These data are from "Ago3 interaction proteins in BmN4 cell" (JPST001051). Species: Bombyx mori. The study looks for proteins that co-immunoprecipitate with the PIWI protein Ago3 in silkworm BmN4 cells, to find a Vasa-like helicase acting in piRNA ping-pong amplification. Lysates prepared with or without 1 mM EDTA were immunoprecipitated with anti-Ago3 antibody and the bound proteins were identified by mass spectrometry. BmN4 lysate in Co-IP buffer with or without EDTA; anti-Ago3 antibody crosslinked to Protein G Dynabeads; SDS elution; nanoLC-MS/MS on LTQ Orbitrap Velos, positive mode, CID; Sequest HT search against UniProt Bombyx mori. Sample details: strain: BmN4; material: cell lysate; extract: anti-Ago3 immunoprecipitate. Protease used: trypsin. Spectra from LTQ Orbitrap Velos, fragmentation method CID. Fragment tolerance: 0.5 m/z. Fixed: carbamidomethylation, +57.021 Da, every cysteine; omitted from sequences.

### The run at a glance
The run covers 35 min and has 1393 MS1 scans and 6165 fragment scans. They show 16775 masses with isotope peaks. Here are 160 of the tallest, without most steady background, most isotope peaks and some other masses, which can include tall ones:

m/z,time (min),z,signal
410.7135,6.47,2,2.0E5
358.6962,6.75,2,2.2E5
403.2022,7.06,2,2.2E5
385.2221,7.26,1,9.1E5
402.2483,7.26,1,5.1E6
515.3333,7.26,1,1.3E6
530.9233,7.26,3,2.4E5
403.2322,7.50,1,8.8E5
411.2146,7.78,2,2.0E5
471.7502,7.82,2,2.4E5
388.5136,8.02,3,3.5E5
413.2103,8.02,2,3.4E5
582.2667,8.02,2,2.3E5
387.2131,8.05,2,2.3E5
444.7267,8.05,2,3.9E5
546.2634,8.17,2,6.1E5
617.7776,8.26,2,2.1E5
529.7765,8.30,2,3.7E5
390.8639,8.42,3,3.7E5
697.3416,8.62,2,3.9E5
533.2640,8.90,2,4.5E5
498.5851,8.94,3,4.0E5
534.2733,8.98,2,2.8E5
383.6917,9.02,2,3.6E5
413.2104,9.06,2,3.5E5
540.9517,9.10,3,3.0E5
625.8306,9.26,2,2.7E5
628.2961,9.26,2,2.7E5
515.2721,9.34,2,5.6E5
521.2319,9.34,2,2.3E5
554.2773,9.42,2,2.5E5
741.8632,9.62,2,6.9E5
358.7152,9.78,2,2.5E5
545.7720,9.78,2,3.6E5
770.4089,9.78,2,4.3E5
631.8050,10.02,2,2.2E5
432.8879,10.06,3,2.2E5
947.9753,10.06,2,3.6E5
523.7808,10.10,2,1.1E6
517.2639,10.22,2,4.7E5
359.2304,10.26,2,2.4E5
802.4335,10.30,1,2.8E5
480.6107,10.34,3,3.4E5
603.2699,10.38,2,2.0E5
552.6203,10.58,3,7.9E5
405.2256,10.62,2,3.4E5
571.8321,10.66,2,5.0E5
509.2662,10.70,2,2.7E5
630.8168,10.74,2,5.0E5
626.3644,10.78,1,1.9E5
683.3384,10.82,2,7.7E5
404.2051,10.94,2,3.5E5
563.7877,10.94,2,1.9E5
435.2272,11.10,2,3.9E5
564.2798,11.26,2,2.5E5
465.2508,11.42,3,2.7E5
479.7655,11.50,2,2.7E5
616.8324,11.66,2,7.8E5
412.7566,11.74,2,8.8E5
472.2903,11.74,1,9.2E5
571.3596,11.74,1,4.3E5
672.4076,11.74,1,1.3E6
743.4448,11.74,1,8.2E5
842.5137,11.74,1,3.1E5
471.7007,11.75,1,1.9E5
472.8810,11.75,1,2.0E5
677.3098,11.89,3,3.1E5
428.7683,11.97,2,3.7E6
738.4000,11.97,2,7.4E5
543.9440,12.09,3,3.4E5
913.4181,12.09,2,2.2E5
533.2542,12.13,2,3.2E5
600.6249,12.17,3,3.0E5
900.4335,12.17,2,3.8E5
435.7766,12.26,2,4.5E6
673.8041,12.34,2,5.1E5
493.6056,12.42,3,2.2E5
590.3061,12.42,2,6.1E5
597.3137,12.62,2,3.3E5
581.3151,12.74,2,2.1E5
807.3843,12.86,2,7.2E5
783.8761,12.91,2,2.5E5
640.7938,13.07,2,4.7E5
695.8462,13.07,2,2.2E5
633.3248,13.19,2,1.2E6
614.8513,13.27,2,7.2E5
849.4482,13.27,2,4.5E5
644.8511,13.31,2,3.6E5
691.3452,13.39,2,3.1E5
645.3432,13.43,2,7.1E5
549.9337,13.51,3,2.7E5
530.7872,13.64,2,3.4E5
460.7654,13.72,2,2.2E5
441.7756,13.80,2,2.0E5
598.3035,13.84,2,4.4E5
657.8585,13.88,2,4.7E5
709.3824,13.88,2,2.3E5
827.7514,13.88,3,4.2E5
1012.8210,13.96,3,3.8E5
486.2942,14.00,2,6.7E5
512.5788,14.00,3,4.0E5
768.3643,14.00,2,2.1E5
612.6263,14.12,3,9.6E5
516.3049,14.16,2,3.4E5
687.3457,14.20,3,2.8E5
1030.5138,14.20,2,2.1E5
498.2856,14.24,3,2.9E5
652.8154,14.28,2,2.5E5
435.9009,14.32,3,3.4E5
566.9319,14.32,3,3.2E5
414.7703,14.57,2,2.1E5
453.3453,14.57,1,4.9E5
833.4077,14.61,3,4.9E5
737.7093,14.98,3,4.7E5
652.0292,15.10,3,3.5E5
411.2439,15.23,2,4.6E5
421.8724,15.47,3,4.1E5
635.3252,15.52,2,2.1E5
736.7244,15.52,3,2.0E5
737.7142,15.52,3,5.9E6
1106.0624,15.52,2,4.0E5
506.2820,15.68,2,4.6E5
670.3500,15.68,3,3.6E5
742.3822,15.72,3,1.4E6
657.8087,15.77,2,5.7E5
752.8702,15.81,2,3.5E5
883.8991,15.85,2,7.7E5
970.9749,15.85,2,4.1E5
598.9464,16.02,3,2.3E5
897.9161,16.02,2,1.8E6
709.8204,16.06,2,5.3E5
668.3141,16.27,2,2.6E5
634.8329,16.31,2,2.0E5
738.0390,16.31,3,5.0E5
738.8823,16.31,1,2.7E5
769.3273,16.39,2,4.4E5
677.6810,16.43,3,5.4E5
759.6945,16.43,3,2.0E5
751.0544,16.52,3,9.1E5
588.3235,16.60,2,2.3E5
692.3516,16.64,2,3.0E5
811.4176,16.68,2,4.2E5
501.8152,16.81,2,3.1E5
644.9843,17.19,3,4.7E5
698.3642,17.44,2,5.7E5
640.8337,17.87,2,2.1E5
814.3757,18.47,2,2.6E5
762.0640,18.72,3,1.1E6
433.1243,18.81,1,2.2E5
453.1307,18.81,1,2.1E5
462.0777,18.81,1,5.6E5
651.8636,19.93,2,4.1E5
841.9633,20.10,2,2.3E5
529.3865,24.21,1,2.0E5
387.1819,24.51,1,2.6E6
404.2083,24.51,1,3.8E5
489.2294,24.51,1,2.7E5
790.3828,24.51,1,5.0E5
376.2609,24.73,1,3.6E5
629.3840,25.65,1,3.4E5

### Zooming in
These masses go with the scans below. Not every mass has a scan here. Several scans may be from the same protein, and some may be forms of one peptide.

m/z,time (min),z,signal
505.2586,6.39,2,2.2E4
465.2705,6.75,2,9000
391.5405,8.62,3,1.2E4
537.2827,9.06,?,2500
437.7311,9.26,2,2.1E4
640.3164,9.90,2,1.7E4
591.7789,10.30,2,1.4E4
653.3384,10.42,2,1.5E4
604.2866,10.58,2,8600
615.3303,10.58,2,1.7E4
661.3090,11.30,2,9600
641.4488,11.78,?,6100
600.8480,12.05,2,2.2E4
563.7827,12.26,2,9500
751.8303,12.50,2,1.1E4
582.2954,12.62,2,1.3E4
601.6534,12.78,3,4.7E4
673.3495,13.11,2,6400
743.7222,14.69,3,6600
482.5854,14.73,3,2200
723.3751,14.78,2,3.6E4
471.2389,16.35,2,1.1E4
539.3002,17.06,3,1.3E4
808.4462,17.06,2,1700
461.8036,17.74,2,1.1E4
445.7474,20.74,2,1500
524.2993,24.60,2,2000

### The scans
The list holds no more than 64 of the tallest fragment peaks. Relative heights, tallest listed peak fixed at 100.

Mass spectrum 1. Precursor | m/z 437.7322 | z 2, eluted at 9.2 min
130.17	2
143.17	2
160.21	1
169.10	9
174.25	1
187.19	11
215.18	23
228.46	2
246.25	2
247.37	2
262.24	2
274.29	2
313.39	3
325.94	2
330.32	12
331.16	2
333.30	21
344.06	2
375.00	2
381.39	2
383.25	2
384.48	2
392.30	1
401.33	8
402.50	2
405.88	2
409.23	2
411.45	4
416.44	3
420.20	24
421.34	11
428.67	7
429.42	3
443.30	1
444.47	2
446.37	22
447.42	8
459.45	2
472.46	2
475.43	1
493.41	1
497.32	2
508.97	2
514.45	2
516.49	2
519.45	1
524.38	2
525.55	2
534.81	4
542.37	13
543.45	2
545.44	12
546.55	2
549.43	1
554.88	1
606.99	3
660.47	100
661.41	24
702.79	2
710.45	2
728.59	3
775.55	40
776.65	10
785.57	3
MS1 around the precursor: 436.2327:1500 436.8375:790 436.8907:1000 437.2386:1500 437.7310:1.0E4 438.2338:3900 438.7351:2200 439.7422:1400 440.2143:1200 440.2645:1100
Fragment annotation: [(187.19, "a2"), (215.18, "b2"), (330.32, "b3"), (333.30, "y3"), (401.33, "a4"), (446.37, "y4"), (447.42, "y4 isotope"), (524.38, "b5-H2O"), (542.37, "b5"), (543.45, "b5 isotope"), (545.44, "y5"), (546.55, "y5 isotope"), (660.47, "y6"), (661.41, "y6 isotope"), (710.45, "b7-H2O"), (728.59, "b7"), (775.55, "y7"), (776.65, "y7 isotope")]
Best match: VDDVIGEK [very likely, 95%]
From: AD domain-containing protein (101742083, A0A8R1WEE5)

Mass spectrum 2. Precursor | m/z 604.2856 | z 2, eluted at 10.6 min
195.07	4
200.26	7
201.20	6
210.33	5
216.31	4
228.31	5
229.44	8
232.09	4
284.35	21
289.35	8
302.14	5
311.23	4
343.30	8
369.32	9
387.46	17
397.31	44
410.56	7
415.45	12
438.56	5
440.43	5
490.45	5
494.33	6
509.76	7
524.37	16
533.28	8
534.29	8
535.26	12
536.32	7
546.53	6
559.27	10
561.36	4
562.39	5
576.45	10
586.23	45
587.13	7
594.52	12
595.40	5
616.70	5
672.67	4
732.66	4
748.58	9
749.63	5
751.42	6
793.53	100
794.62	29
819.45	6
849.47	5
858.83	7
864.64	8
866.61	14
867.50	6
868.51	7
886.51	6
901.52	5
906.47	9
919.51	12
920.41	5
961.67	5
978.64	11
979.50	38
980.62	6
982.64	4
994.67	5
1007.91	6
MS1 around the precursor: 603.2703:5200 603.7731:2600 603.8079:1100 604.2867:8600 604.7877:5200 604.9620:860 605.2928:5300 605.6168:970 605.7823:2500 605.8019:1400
Fragment annotation: [(284.35, "b3-H2O"), (289.35, "y2"), (302.14, "b3"), (387.46, "a4 or y3-NH3"), (397.31, "y6++ or b4-H2O"), (415.45, "b4"), (494.33, "b5-H2O"), (533.28, "y4"), (793.53, "y6"), (794.62, "y6 isotope"), (901.52, "b8-H2O"), (906.47, "y7"), (919.51, "b8"), (920.41, "b8 isotope")]
Best match: AETLPYEDNR [near certain, 98%]
From: protein-tyrosine-phosphatase (A0A8R2R4H5)

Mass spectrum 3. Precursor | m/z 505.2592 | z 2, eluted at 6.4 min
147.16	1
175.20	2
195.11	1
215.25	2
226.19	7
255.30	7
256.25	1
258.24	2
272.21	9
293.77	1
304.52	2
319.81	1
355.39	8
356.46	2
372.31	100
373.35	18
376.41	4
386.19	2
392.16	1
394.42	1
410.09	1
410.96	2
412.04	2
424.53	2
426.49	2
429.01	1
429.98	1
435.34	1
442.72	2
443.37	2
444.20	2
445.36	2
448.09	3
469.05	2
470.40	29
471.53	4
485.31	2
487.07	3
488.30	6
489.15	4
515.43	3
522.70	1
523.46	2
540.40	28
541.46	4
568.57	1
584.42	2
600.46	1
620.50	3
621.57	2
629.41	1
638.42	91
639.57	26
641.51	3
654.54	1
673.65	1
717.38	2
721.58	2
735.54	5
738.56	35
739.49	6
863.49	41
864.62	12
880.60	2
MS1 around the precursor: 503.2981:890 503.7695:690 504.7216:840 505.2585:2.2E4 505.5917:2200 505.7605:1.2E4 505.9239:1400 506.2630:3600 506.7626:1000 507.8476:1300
Fragment annotation: [(255.30, "b2-NH3"), (272.21, "b2"), (355.39, "y3-NH3"), (356.46, "y3-NH3 isotope"), (372.31, "y3"), (373.35, "y3 isotope"), (443.37, "y4"), (448.09, "y8++"), (470.40, "b4"), (471.53, "b4 isotope"), (523.46, "y5-NH3"), (540.40, "y5"), (541.46, "y5 isotope"), (620.50, "b6-H2O"), (638.42, "b6"), (639.57, "b6 isotope"), (641.51, "y6"), (735.54, "b7"), (738.56, "y7"), (739.49, "y7 isotope"), (863.49, "b8"), (864.62, "b8 isotope")]
Best match: DRPTPAPQQ [near certain, 99%]
From: AD domain-containing protein (101742083, A0A8R1WEE5)

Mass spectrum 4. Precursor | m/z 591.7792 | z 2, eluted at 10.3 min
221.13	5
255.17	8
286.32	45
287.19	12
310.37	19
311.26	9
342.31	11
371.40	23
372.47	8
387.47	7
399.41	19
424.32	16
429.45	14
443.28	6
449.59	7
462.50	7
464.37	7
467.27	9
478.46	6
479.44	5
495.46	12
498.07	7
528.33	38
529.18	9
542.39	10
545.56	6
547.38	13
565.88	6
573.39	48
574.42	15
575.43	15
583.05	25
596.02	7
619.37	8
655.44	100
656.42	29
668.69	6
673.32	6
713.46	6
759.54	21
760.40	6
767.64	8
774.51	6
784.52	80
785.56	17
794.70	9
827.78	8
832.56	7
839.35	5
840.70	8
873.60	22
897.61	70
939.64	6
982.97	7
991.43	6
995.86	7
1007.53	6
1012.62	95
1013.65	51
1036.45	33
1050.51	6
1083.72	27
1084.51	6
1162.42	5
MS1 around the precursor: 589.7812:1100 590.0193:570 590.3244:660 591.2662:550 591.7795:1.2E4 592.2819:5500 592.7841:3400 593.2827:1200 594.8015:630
Fragment annotation: [(286.32, "b3"), (310.37, "y2"), (371.40, "a4"), (399.41, "b4"), (424.32, "y3"), (449.59, "y7++"), (478.46, "y4-NH3"), (495.46, "y4"), (528.33, "b5"), (529.18, "b5 isotope"), (542.39, "y9++"), (583.05, "parent-H2O++"), (655.44, "y5"), (656.42, "y5 isotope"), (759.54, "b7"), (760.40, "b7 isotope"), (784.52, "y6"), (785.56, "y6 isotope"), (873.60, "b8"), (897.61, "y7"), (1012.62, "y8"), (1013.65, "y8 isotope"), (1083.72, "y9")]
Best match: VADLECANYK [near certain, 99%]
From: Probable ATP-dependent RNA helicase spindle-E (A0A8R2C579)

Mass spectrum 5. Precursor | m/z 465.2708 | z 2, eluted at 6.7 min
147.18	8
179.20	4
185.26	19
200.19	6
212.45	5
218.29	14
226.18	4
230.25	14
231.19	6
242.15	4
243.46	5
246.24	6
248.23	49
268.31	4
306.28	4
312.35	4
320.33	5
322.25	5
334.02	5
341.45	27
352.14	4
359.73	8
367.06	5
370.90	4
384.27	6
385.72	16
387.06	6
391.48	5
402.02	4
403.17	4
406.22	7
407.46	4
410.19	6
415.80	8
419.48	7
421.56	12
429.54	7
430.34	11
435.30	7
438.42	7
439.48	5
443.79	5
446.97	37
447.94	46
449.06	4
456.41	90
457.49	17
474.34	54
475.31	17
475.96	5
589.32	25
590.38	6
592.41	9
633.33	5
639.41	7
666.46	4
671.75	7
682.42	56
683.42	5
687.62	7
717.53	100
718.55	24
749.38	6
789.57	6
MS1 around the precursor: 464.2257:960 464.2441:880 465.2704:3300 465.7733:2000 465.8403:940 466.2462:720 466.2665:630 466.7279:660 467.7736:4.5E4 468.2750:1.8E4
Fragment annotation: [(147.18, "y1"), (185.26, "a2"), (230.25, "y2-H2O"), (248.23, "y2"), (341.45, "b3"), (438.42, "b4-H2O"), (474.34, "y4"), (475.31, "y4 isotope"), (589.32, "y5"), (590.38, "y5 isotope"), (682.42, "b6"), (683.42, "b6 isotope"), (717.53, "y6"), (718.55, "y6 isotope")]
Best match: VIKDPETK [near certain, 99%]
From: RRM domain-containing protein (A0A8R2R432)

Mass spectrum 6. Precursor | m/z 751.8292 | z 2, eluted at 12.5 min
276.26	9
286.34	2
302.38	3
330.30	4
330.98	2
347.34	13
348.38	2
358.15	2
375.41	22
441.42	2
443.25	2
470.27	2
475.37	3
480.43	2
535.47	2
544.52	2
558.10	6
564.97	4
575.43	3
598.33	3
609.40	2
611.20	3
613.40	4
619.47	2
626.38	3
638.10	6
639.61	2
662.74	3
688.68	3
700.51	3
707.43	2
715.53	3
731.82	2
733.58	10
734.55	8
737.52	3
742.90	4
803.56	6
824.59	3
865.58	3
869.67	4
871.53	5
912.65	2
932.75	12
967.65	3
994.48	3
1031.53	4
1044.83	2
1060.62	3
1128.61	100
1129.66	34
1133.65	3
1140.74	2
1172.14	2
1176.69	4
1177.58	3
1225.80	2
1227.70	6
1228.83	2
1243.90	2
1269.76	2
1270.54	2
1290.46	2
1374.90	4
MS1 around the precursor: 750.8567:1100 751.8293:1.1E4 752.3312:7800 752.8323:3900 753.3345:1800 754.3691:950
Fragment annotation: [(276.26, "b3"), (347.34, "a4"), (375.41, "b4"), (564.97, "y9++"), (613.40, "y5"), (871.53, "y7"), (1031.53, "y8"), (1128.61, "y9"), (1129.66, "y9 isotope"), (1140.74, "b10"), (1227.70, "y10"), (1228.83, "y10 isotope")]
Best match: GFAVPCEESYESK [very likely, 90%]
From: Probable ATP-dependent RNA helicase spindle-E (A0A8R2C579)

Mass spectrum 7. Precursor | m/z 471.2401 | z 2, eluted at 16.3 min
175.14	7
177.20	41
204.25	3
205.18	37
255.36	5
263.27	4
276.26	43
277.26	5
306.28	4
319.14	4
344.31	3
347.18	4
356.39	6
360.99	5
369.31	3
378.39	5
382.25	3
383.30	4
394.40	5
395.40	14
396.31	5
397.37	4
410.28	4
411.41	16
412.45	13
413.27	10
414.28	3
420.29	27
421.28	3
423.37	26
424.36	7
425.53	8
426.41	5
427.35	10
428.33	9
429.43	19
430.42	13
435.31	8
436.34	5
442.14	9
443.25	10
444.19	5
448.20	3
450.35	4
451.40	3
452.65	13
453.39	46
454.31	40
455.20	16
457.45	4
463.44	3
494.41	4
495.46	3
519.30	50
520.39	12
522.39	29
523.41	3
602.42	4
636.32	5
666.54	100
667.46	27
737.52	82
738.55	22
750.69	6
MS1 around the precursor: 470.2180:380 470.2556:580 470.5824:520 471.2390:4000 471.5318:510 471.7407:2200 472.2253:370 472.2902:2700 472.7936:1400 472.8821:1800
Fragment annotation: [(175.14, "y1"), (177.20, "a2"), (205.18, "b2"), (276.26, "b3"), (306.28, "y2"), (369.31, "y6++"), (420.29, "y3"), (421.28, "y3 isotope"), (423.37, "b4"), (424.36, "b4 isotope"), (494.41, "a5"), (519.30, "y4"), (520.39, "y4 isotope"), (522.39, "b5"), (523.41, "b5 isotope"), (666.54, "y5"), (667.46, "y5 isotope"), (737.52, "y6"), (738.55, "y6 isotope")]
Best match: GFAFVNMR [near certain, 99%]
From: RRM domain-containing protein (A0A8R2R432)

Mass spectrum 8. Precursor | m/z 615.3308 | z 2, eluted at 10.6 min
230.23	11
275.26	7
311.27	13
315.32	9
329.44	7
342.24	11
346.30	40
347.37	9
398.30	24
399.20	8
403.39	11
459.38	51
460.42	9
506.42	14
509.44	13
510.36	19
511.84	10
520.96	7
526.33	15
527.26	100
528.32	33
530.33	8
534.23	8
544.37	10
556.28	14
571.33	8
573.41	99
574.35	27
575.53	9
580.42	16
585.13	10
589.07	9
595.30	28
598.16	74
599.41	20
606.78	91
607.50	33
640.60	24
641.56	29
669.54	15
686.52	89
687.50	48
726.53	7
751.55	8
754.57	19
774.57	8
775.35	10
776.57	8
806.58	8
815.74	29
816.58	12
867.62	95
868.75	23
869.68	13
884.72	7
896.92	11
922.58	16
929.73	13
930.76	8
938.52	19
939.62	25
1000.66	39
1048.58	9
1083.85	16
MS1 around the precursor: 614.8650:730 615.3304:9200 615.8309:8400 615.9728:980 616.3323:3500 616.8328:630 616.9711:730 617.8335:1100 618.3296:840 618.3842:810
Fragment annotation: [(230.23, "b2"), (275.26, "y2"), (346.30, "y3"), (398.30, "b4-NH3"), (399.20, "b4-NH3 isotope"), (459.38, "y4"), (460.42, "y4 isotope"), (526.33, "b5-H2O"), (527.26, "b5-NH3"), (528.32, "b5-NH3 isotope"), (544.37, "b5"), (573.41, "y5"), (574.35, "y5 isotope"), (606.78, "parent-H2O++"), (686.52, "y6"), (687.50, "y6 isotope"), (884.72, "b8"), (929.73, "y8"), (930.76, "y8 isotope"), (938.52, "b9-NH3"), (1000.66, "y9")]
Best match: QTANELNLAQK [near certain, 99%]
From: Probable ATP-dependent RNA helicase spindle-E (A0A8R2C579)

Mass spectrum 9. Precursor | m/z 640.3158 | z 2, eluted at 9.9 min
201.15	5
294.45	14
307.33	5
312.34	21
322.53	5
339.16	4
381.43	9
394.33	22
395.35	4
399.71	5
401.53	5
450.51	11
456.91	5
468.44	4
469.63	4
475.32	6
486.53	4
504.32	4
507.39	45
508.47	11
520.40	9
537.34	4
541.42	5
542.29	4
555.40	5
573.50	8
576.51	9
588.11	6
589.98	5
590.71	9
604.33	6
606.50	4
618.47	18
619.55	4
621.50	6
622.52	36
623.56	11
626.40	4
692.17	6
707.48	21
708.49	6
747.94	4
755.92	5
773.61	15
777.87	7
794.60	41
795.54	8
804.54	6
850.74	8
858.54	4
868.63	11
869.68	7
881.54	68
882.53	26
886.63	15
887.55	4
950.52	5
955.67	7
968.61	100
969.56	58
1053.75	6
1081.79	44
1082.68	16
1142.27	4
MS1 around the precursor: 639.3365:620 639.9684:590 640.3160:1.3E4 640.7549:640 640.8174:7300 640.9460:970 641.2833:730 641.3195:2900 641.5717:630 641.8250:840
Fragment annotation: [(294.45, "b3-H2O"), (307.33, "y2"), (312.34, "b3"), (381.43, "b4-H2O"), (394.33, "y3"), (395.35, "y3 isotope"), (468.44, "b5-H2O"), (486.53, "b5"), (507.39, "y4"), (508.47, "y4 isotope"), (541.42, "y10++"), (555.40, "b6-H2O"), (573.50, "b6"), (589.98, "y11++"), (618.47, "y5-H2O"), (619.55, "y5-H2O isotope"), (626.40, "b7-H2O"), (707.48, "y6"), (708.49, "y6 isotope"), (773.61, "b8"), (794.60, "y7"), (795.54, "y7 isotope"), (868.63, "b9-H2O"), (869.68, "b9-H2O isotope"), (881.54, "y8"), (882.53, "y8 isotope"), (886.63, "b9"), (887.55, "b9 isotope"), (950.52, "y9-H2O"), (955.67, "b10-H2O"), (968.61, "y9"), (969.56, "y9 isotope"), (1081.79, "y10"), (1082.68, "y10 isotope")]
Best match: TPISSSAELSCK [near certain, 99%]
From: Probable ATP-dependent RNA helicase spindle-E (A0A8R2C579)

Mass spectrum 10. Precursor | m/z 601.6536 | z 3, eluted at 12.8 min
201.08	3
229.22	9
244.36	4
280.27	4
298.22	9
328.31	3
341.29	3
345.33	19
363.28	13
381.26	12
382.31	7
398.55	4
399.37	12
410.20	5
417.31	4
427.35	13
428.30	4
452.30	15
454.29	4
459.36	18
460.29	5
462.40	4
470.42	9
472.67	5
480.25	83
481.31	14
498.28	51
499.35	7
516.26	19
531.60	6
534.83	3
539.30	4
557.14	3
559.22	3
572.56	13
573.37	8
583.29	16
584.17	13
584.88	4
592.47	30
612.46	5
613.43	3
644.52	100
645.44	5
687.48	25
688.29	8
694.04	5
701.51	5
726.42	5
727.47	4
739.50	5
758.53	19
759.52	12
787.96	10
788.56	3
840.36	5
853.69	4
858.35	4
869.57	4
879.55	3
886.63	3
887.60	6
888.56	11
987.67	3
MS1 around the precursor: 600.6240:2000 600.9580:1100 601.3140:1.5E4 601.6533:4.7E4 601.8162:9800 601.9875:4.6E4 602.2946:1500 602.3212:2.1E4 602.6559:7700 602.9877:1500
Fragment annotation: [(201.08, "a2"), (229.22, "b2"), (298.22, "b3-H2O"), (417.31, "b4"), (498.28, "b5-H2O"), (499.35, "b5-H2O isotope"), (516.26, "b5"), (539.30, "y4"), (644.52, "y11++"), (694.04, "y12++"), (739.50, "y6"), (787.96, "y14++")]
Best match: EVSTVPEPPQSLNLHR [very likely, 90%]
From: AD domain-containing protein (101742083, A0A8R1WEE5)

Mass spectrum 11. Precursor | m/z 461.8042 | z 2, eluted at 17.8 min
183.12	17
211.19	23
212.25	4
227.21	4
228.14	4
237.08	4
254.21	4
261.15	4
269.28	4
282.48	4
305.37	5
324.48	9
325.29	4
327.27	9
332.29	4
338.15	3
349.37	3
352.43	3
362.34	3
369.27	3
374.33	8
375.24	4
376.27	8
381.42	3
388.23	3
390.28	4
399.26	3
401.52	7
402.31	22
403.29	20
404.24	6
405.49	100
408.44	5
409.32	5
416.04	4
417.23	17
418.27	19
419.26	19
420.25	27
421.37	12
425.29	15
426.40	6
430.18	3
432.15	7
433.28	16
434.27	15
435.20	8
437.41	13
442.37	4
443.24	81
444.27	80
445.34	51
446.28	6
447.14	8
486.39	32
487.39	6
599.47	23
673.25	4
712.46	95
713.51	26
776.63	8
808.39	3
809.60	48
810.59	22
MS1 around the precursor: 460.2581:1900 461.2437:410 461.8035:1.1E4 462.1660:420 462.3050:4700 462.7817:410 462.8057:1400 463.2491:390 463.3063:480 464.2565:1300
Fragment annotation: [(183.12, "a2"), (211.19, "b2"), (405.49, "y7++"), (437.41, "b4"), (486.39, "y4"), (487.39, "y4 isotope"), (599.47, "y5"), (712.46, "y6"), (713.51, "y6 isotope"), (776.63, "b7"), (809.60, "y7"), (810.59, "y7 isotope")]
Best match: IPLLPLEK [very likely, 95%]
From: Probable ATP-dependent RNA helicase spindle-E (A0A8R2C579)

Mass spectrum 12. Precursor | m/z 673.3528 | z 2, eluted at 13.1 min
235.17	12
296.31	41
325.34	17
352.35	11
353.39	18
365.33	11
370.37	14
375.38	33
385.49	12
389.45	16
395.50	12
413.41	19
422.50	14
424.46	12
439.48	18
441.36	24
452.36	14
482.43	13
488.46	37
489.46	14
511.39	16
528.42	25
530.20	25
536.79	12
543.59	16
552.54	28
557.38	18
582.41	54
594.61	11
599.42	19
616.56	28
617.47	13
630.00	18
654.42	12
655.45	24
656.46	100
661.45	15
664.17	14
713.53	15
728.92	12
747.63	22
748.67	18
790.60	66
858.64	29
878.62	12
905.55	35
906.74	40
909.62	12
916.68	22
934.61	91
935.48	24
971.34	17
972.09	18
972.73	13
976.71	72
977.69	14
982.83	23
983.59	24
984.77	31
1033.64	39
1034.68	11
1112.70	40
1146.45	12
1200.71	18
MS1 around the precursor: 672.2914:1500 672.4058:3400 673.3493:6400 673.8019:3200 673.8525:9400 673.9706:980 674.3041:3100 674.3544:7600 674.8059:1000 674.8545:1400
Fragment annotation: [(352.35, "b4-H2O"), (353.39, "b4-NH3"), (370.37, "b4"), (375.38, "y3"), (413.41, "a5"), (424.46, "b5-NH3"), (441.36, "b5"), (488.46, "y4"), (489.46, "y4 isotope"), (511.39, "b6-NH3"), (528.42, "b6"), (582.41, "b7-NH3"), (599.42, "b7"), (616.56, "y5"), (617.47, "y5 isotope"), (713.53, "b8-NH3"), (747.63, "y6"), (858.64, "b9"), (905.55, "y8"), (976.71, "y9"), (977.69, "y9 isotope")]
Best match: ANALASAMQINNK [near certain, 99%]
From: Probable ATP-dependent RNA helicase spindle-E (A0A8R2C579)

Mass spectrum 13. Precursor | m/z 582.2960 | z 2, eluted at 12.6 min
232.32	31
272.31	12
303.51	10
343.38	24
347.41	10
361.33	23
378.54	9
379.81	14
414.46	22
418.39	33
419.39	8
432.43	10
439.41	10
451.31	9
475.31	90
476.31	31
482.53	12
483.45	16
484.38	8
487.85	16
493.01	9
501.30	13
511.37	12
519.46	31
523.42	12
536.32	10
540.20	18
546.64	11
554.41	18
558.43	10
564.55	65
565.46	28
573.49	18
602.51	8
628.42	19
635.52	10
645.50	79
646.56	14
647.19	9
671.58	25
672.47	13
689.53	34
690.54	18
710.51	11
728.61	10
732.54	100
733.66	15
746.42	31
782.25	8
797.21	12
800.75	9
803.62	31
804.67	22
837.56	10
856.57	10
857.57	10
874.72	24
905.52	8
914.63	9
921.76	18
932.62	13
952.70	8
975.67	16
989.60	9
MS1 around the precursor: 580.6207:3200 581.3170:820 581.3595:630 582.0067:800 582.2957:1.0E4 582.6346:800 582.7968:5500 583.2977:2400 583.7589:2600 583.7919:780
Fragment annotation: [(232.32, "y2"), (272.31, "b3-H2O"), (343.38, "b4-H2O"), (361.33, "b4"), (418.39, "y3"), (419.39, "y3 isotope"), (432.43, "b5"), (475.31, "y4"), (476.31, "y4 isotope"), (501.30, "b6-H2O"), (519.46, "b6"), (558.43, "b7-H2O"), (573.49, "parent-H2O++"), (645.50, "y6"), (646.56, "y6 isotope"), (671.58, "b8-H2O"), (672.47, "b8-H2O isotope"), (689.53, "b8"), (690.54, "b8 isotope"), (728.61, "b9-H2O"), (732.54, "y7"), (733.66, "y7 isotope"), (746.42, "b9"), (803.62, "y8"), (856.57, "y9-H2O"), (874.72, "y9"), (914.63, "b10-H2O"), (932.62, "b10"), (975.67, "y10"), (989.60, "b11")]
Best match: STTAASGLGWGR [near certain, 99%]
From: TAR DNA-binding protein 43 (RBP2, Q1HDZ2)

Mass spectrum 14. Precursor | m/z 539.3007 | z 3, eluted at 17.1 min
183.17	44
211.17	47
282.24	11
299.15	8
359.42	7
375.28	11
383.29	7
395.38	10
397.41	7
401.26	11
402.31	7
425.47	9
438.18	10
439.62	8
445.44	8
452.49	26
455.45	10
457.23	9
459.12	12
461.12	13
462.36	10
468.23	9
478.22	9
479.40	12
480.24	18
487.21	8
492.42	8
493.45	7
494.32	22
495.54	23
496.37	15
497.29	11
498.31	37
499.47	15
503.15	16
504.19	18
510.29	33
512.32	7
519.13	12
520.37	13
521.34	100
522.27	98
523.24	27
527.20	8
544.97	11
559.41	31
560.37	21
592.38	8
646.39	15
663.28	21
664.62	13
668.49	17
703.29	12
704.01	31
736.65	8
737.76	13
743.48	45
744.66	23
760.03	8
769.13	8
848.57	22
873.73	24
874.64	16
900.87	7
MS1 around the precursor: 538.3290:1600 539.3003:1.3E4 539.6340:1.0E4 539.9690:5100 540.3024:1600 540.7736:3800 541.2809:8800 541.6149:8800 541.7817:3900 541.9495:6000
Fragment annotation: [(183.17, "a2"), (211.17, "b2"), (282.24, "b3"), (395.38, "b4"), (510.29, "b5"), (520.37, "b10-H2O++"), (559.41, "y5"), (646.39, "y6"), (743.48, "y7"), (744.66, "y7 isotope"), (760.03, "y14++")]
Best match: PLAIDLLHPSPASER [near certain, 99%]
From: 40S ribosomal protein S27 (RpS27, Q5UAL6)

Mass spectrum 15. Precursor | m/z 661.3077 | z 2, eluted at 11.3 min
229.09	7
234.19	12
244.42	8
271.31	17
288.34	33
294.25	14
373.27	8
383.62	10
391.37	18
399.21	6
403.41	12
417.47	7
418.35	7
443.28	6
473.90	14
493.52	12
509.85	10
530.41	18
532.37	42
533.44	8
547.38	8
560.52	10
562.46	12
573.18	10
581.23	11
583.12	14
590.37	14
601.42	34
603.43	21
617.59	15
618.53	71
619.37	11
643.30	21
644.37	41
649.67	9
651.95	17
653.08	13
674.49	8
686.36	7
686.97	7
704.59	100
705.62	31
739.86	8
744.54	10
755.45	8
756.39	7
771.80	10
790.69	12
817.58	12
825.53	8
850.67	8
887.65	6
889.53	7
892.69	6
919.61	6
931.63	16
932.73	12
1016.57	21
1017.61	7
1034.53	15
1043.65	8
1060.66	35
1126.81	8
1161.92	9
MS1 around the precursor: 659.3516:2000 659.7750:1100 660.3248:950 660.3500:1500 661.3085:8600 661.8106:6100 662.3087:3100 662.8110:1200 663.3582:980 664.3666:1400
Fragment annotation: [(234.19, "a2"), (271.31, "y2-NH3"), (288.34, "y2"), (373.27, "b3-H2O"), (391.37, "b3"), (403.41, "y3"), (532.37, "y4"), (533.44, "y4 isotope"), (590.37, "a5"), (603.43, "y5"), (618.53, "b5"), (619.37, "b5 isotope"), (704.59, "y6"), (705.62, "y6 isotope"), (817.58, "y7"), (919.61, "b8"), (931.63, "y8"), (932.73, "y8 isotope"), (1016.57, "b9-H2O"), (1034.53, "b9"), (1043.65, "y9-NH3"), (1060.66, "y9")]
Best match: CTENITAEDLR [near certain, 99%]
From: TAR DNA-binding protein 43 (RBP2, Q1HDZ2)

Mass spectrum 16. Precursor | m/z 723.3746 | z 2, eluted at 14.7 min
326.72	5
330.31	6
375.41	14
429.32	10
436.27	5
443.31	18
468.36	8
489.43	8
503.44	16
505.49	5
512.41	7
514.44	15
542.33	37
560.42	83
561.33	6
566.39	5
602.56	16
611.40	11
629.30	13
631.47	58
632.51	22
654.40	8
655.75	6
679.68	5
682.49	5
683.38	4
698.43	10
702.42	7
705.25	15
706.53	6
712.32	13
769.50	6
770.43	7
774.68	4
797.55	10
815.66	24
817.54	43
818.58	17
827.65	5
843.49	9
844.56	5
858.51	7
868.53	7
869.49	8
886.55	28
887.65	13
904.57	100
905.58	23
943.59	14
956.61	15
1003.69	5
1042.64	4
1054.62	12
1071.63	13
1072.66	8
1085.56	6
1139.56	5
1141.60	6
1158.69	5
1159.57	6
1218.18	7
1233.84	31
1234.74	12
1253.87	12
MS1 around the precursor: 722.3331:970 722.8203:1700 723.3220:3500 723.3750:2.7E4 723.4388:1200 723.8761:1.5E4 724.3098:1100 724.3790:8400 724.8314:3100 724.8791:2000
Fragment annotation: [(375.41, "y3"), (443.31, "b4"), (503.44, "y4"), (514.44, "a5"), (542.33, "b5"), (560.42, "y5"), (561.33, "y5 isotope"), (611.40, "b6-H2O"), (629.30, "b6"), (631.47, "y6"), (632.51, "y6 isotope"), (797.55, "b7-H2O"), (817.54, "y7"), (818.58, "y7 isotope"), (858.51, "a8"), (868.53, "b8-H2O"), (886.55, "b8"), (887.65, "b8 isotope"), (904.57, "y8"), (905.58, "y8 isotope"), (943.59, "b9"), (1003.69, "y9"), (1054.62, "b10-NH3"), (1071.63, "b10"), (1072.66, "b10 isotope"), (1141.60, "b11-NH3"), (1158.69, "b11"), (1233.84, "y11"), (1234.74, "y11 isotope")]
Best match: VIDDVSWAGQSIR [near certain, 99%]
From: AD domain-containing protein (101742083, A0A8R1WEE5)

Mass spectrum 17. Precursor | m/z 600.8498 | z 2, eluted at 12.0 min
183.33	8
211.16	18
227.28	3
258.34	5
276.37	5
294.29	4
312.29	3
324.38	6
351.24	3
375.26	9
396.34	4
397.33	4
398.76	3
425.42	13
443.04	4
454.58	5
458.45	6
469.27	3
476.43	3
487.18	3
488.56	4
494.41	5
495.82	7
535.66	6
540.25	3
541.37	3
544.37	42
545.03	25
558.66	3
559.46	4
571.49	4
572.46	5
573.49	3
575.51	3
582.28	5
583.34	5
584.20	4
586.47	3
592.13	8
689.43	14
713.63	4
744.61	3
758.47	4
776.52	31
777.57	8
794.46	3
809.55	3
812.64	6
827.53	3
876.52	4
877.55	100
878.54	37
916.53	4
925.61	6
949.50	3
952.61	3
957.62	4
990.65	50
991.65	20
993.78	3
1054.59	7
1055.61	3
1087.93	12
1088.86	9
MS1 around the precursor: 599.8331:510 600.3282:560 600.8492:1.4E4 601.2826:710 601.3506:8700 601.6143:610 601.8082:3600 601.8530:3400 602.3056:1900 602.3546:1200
Fragment annotation: [(183.33, "a2"), (211.16, "b2"), (276.37, "y2"), (324.38, "b3"), (375.26, "y3"), (425.42, "b4"), (488.56, "y4"), (494.41, "b5-H2O"), (544.37, "y10++"), (575.51, "y5"), (592.13, "parent-H2O++"), (689.43, "y6"), (713.63, "b7"), (758.47, "y7-H2O"), (776.52, "y7"), (777.57, "y7 isotope"), (809.55, "b8-NH3"), (877.55, "y8"), (878.54, "y8 isotope"), (925.61, "b9"), (990.65, "y9"), (991.65, "y9 isotope"), (1054.59, "b10"), (1055.61, "b10 isotope"), (1087.93, "y10"), (1088.86, "y10 isotope")]
Best match: IPITSNSIVEK [near certain, 99%]
From: Large ribosomal subunit protein uL30 (RpL7, Q5UAT4)

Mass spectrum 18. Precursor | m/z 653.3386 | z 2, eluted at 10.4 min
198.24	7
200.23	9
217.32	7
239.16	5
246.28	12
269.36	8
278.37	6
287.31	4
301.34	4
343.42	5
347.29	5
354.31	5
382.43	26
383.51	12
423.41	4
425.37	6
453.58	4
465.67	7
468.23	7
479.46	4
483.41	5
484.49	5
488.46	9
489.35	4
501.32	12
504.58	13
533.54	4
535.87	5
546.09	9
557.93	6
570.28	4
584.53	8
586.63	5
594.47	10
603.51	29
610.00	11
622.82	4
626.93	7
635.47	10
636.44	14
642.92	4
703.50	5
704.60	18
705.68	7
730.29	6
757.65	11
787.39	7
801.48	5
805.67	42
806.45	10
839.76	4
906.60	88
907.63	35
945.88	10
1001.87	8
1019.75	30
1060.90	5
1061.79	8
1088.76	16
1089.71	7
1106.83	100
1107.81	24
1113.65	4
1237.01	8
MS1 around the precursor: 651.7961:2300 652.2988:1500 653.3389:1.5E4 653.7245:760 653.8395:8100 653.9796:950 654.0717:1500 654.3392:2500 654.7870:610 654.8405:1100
Fragment annotation: [(200.23, "b2"), (246.28, "y2"), (269.36, "b3-H2O"), (287.31, "b3"), (382.43, "b4-H2O"), (483.41, "b5-H2O"), (488.46, "y4"), (501.32, "b5"), (584.53, "b6-H2O"), (603.51, "y5"), (703.50, "b7"), (704.60, "y6"), (705.68, "y6 isotope"), (801.48, "b8-NH3"), (805.67, "y7"), (906.60, "y8"), (907.63, "y8 isotope"), (1019.75, "y9"), (1088.76, "y10-H2O"), (1106.83, "y10"), (1107.81, "y10 isotope"), (1113.65, "b11-H2O")]
Best match: AQSLTTTDEIAR [near certain, 99%]
From: protein-tyrosine-phosphatase (A0A8R2R4H5)

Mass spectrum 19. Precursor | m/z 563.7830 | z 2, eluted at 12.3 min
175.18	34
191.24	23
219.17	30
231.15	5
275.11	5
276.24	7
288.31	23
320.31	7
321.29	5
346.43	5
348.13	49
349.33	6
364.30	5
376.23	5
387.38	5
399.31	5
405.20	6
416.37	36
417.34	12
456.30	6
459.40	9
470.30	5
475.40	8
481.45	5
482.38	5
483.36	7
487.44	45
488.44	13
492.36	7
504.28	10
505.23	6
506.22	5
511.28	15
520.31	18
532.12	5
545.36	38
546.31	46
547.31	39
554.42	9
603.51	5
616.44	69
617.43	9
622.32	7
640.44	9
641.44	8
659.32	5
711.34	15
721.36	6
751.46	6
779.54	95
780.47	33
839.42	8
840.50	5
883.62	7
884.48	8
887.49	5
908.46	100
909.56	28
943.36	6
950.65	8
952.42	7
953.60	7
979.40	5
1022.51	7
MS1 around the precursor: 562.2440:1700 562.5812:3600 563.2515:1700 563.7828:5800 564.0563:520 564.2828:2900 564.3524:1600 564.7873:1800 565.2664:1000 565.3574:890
Fragment annotation: [(175.18, "y1"), (191.24, "a2"), (219.17, "b2"), (288.31, "y2"), (320.31, "a3"), (348.13, "b3"), (399.31, "y3-NH3"), (416.37, "y3"), (417.34, "y3 isotope"), (470.30, "y4-NH3"), (487.44, "y4"), (488.44, "y4 isotope"), (511.28, "b4"), (616.44, "y5"), (617.43, "y5 isotope"), (622.32, "b5-H2O"), (640.44, "b5"), (711.34, "b6"), (779.54, "y6"), (780.47, "y6 isotope"), (839.42, "b7"), (840.50, "b7 isotope"), (908.46, "y7"), (909.56, "y7 isotope"), (952.42, "b8")]
Best match: FAEYEAQLR [near certain, 99%]
From: TAR DNA-binding protein 43 (RBP2, Q1HDZ2)

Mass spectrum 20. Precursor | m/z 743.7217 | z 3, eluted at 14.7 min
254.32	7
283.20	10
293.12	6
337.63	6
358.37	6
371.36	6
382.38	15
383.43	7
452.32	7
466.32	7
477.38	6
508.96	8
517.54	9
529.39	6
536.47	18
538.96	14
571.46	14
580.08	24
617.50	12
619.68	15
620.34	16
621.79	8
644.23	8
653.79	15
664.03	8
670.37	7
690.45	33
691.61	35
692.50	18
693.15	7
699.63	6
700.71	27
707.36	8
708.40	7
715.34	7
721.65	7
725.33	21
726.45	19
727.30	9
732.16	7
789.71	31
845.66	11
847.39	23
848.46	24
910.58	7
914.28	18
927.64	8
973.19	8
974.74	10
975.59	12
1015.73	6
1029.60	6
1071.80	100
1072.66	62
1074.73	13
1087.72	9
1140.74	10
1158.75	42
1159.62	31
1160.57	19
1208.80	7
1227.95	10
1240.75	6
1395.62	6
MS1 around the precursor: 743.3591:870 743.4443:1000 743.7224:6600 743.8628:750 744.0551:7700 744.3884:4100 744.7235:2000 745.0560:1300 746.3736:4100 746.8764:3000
Fragment annotation: [(536.47, "y10++"), (580.08, "b11++"), (619.68, "y5 or b12-H2O++"), (690.45, "y6"), (691.61, "y13++"), (789.71, "y7"), (847.39, "b8"), (927.64, "b9-NH3"), (974.74, "y9"), (1071.80, "y10 or y20++"), (1140.74, "b11-H2O"), (1158.75, "b11"), (1159.62, "b11 isotope")]
Best match: SEKENSGDPTIPGQVALPVYK [very likely, 90%]
From: Probable ATP-dependent RNA helicase spindle-E (A0A8R2C579)

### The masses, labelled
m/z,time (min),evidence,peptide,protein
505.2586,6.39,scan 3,DRPTPAPQQ,AD domain-containing protein (A0A8R1WEE5)
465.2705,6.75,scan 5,VIKDPETK,RRM domain-containing protein (A0A8R2R432)
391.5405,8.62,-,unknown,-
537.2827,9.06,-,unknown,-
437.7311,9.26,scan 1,VDDVIGEK,AD domain-containing protein (A0A8R1WEE5)
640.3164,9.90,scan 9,TPISSSAELSCK,Probable ATP-dependent RNA helicase spindle-E (A0A8R2C579)
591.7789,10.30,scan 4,VADLECANYK,Probable ATP-dependent RNA helicase spindle-E (A0A8R2C579)
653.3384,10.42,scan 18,AQSLTTTDEIAR,protein-tyrosine-phosphatase (A0A8R2R4H5)
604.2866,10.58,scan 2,AETLPYEDNR,protein-tyrosine-phosphatase (A0A8R2R4H5)
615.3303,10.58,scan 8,QTANELNLAQK,Probable ATP-dependent RNA helicase spindle-E (A0A8R2C579)
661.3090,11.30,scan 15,CTENITAEDLR,RBP2
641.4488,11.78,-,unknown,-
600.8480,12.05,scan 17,IPITSNSIVEK,RpL7
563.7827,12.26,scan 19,FAEYEAQLR,RBP2
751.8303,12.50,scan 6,GFAVPCEESYESK,Probable ATP-dependent RNA helicase spindle-E (A0A8R2C579)
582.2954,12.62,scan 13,STTAASGLGWGR,RBP2
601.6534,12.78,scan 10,EVSTVPEPPQSLNLHR,AD domain-containing protein (A0A8R1WEE5)
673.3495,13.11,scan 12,ANALASAMQINNK,Probable ATP-dependent RNA helicase spindle-E (A0A8R2C579)
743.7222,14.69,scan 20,SEKENSGDPTIPGQVALPVYK,Probable ATP-dependent RNA helicase spindle-E (A0A8R2C579)
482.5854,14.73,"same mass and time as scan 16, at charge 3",VIDDVSWAGQSIR,AD domain-containing protein (A0A8R1WEE5)
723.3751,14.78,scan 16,VIDDVSWAGQSIR,AD domain-containing protein (A0A8R1WEE5)
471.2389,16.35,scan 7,GFAFVNMR,RRM domain-containing protein (A0A8R2R432)
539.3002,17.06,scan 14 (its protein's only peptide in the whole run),PLAIDLLHPSPASER,RpS27 (rests on one peptide)
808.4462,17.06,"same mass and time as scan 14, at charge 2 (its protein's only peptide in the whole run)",PLAIDLLHPSPASER,RpS27 (rests on one peptide)
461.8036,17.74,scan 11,IPLLPLEK,Probable ATP-dependent RNA helicase spindle-E (A0A8R2C579)
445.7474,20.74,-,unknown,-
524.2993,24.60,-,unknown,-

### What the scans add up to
- Scans 1, 3, 10 and 16: 4 peptides of AD domain-containing protein (101742083, A0A8R1WEE5). These scans cover residues 71-86, 123-135, 152-159 and 177-185 of its 185 residues.
- Scans 2 and 18: 2 peptides of protein-tyrosine-phosphatase (A0A8R2R4H5). These scans cover residues 662-673 and 931-940 of its 1166 residues.
- Scans 4, 6, 8, 9, 11, 12 and 20: 7 peptides of Probable ATP-dependent RNA helicase spindle-E (A0A8R2C579). These scans cover residues 409-418, 834-854, 867-887, 1086-1098, 1105-1115 and 1399-1410 of its 1443 residues.
- Scans 5 and 7: 2 peptides of RRM domain-containing protein (A0A8R2R432). These scans cover residues 323-330 and 334-341 of its 375 residues.
- Scans 13, 15 and 19: 3 peptides of TAR DNA-binding protein 43 (RBP2, Q1HDZ2). These scans cover residues 136-144, 180-190 and 249-260 of its 286 residues.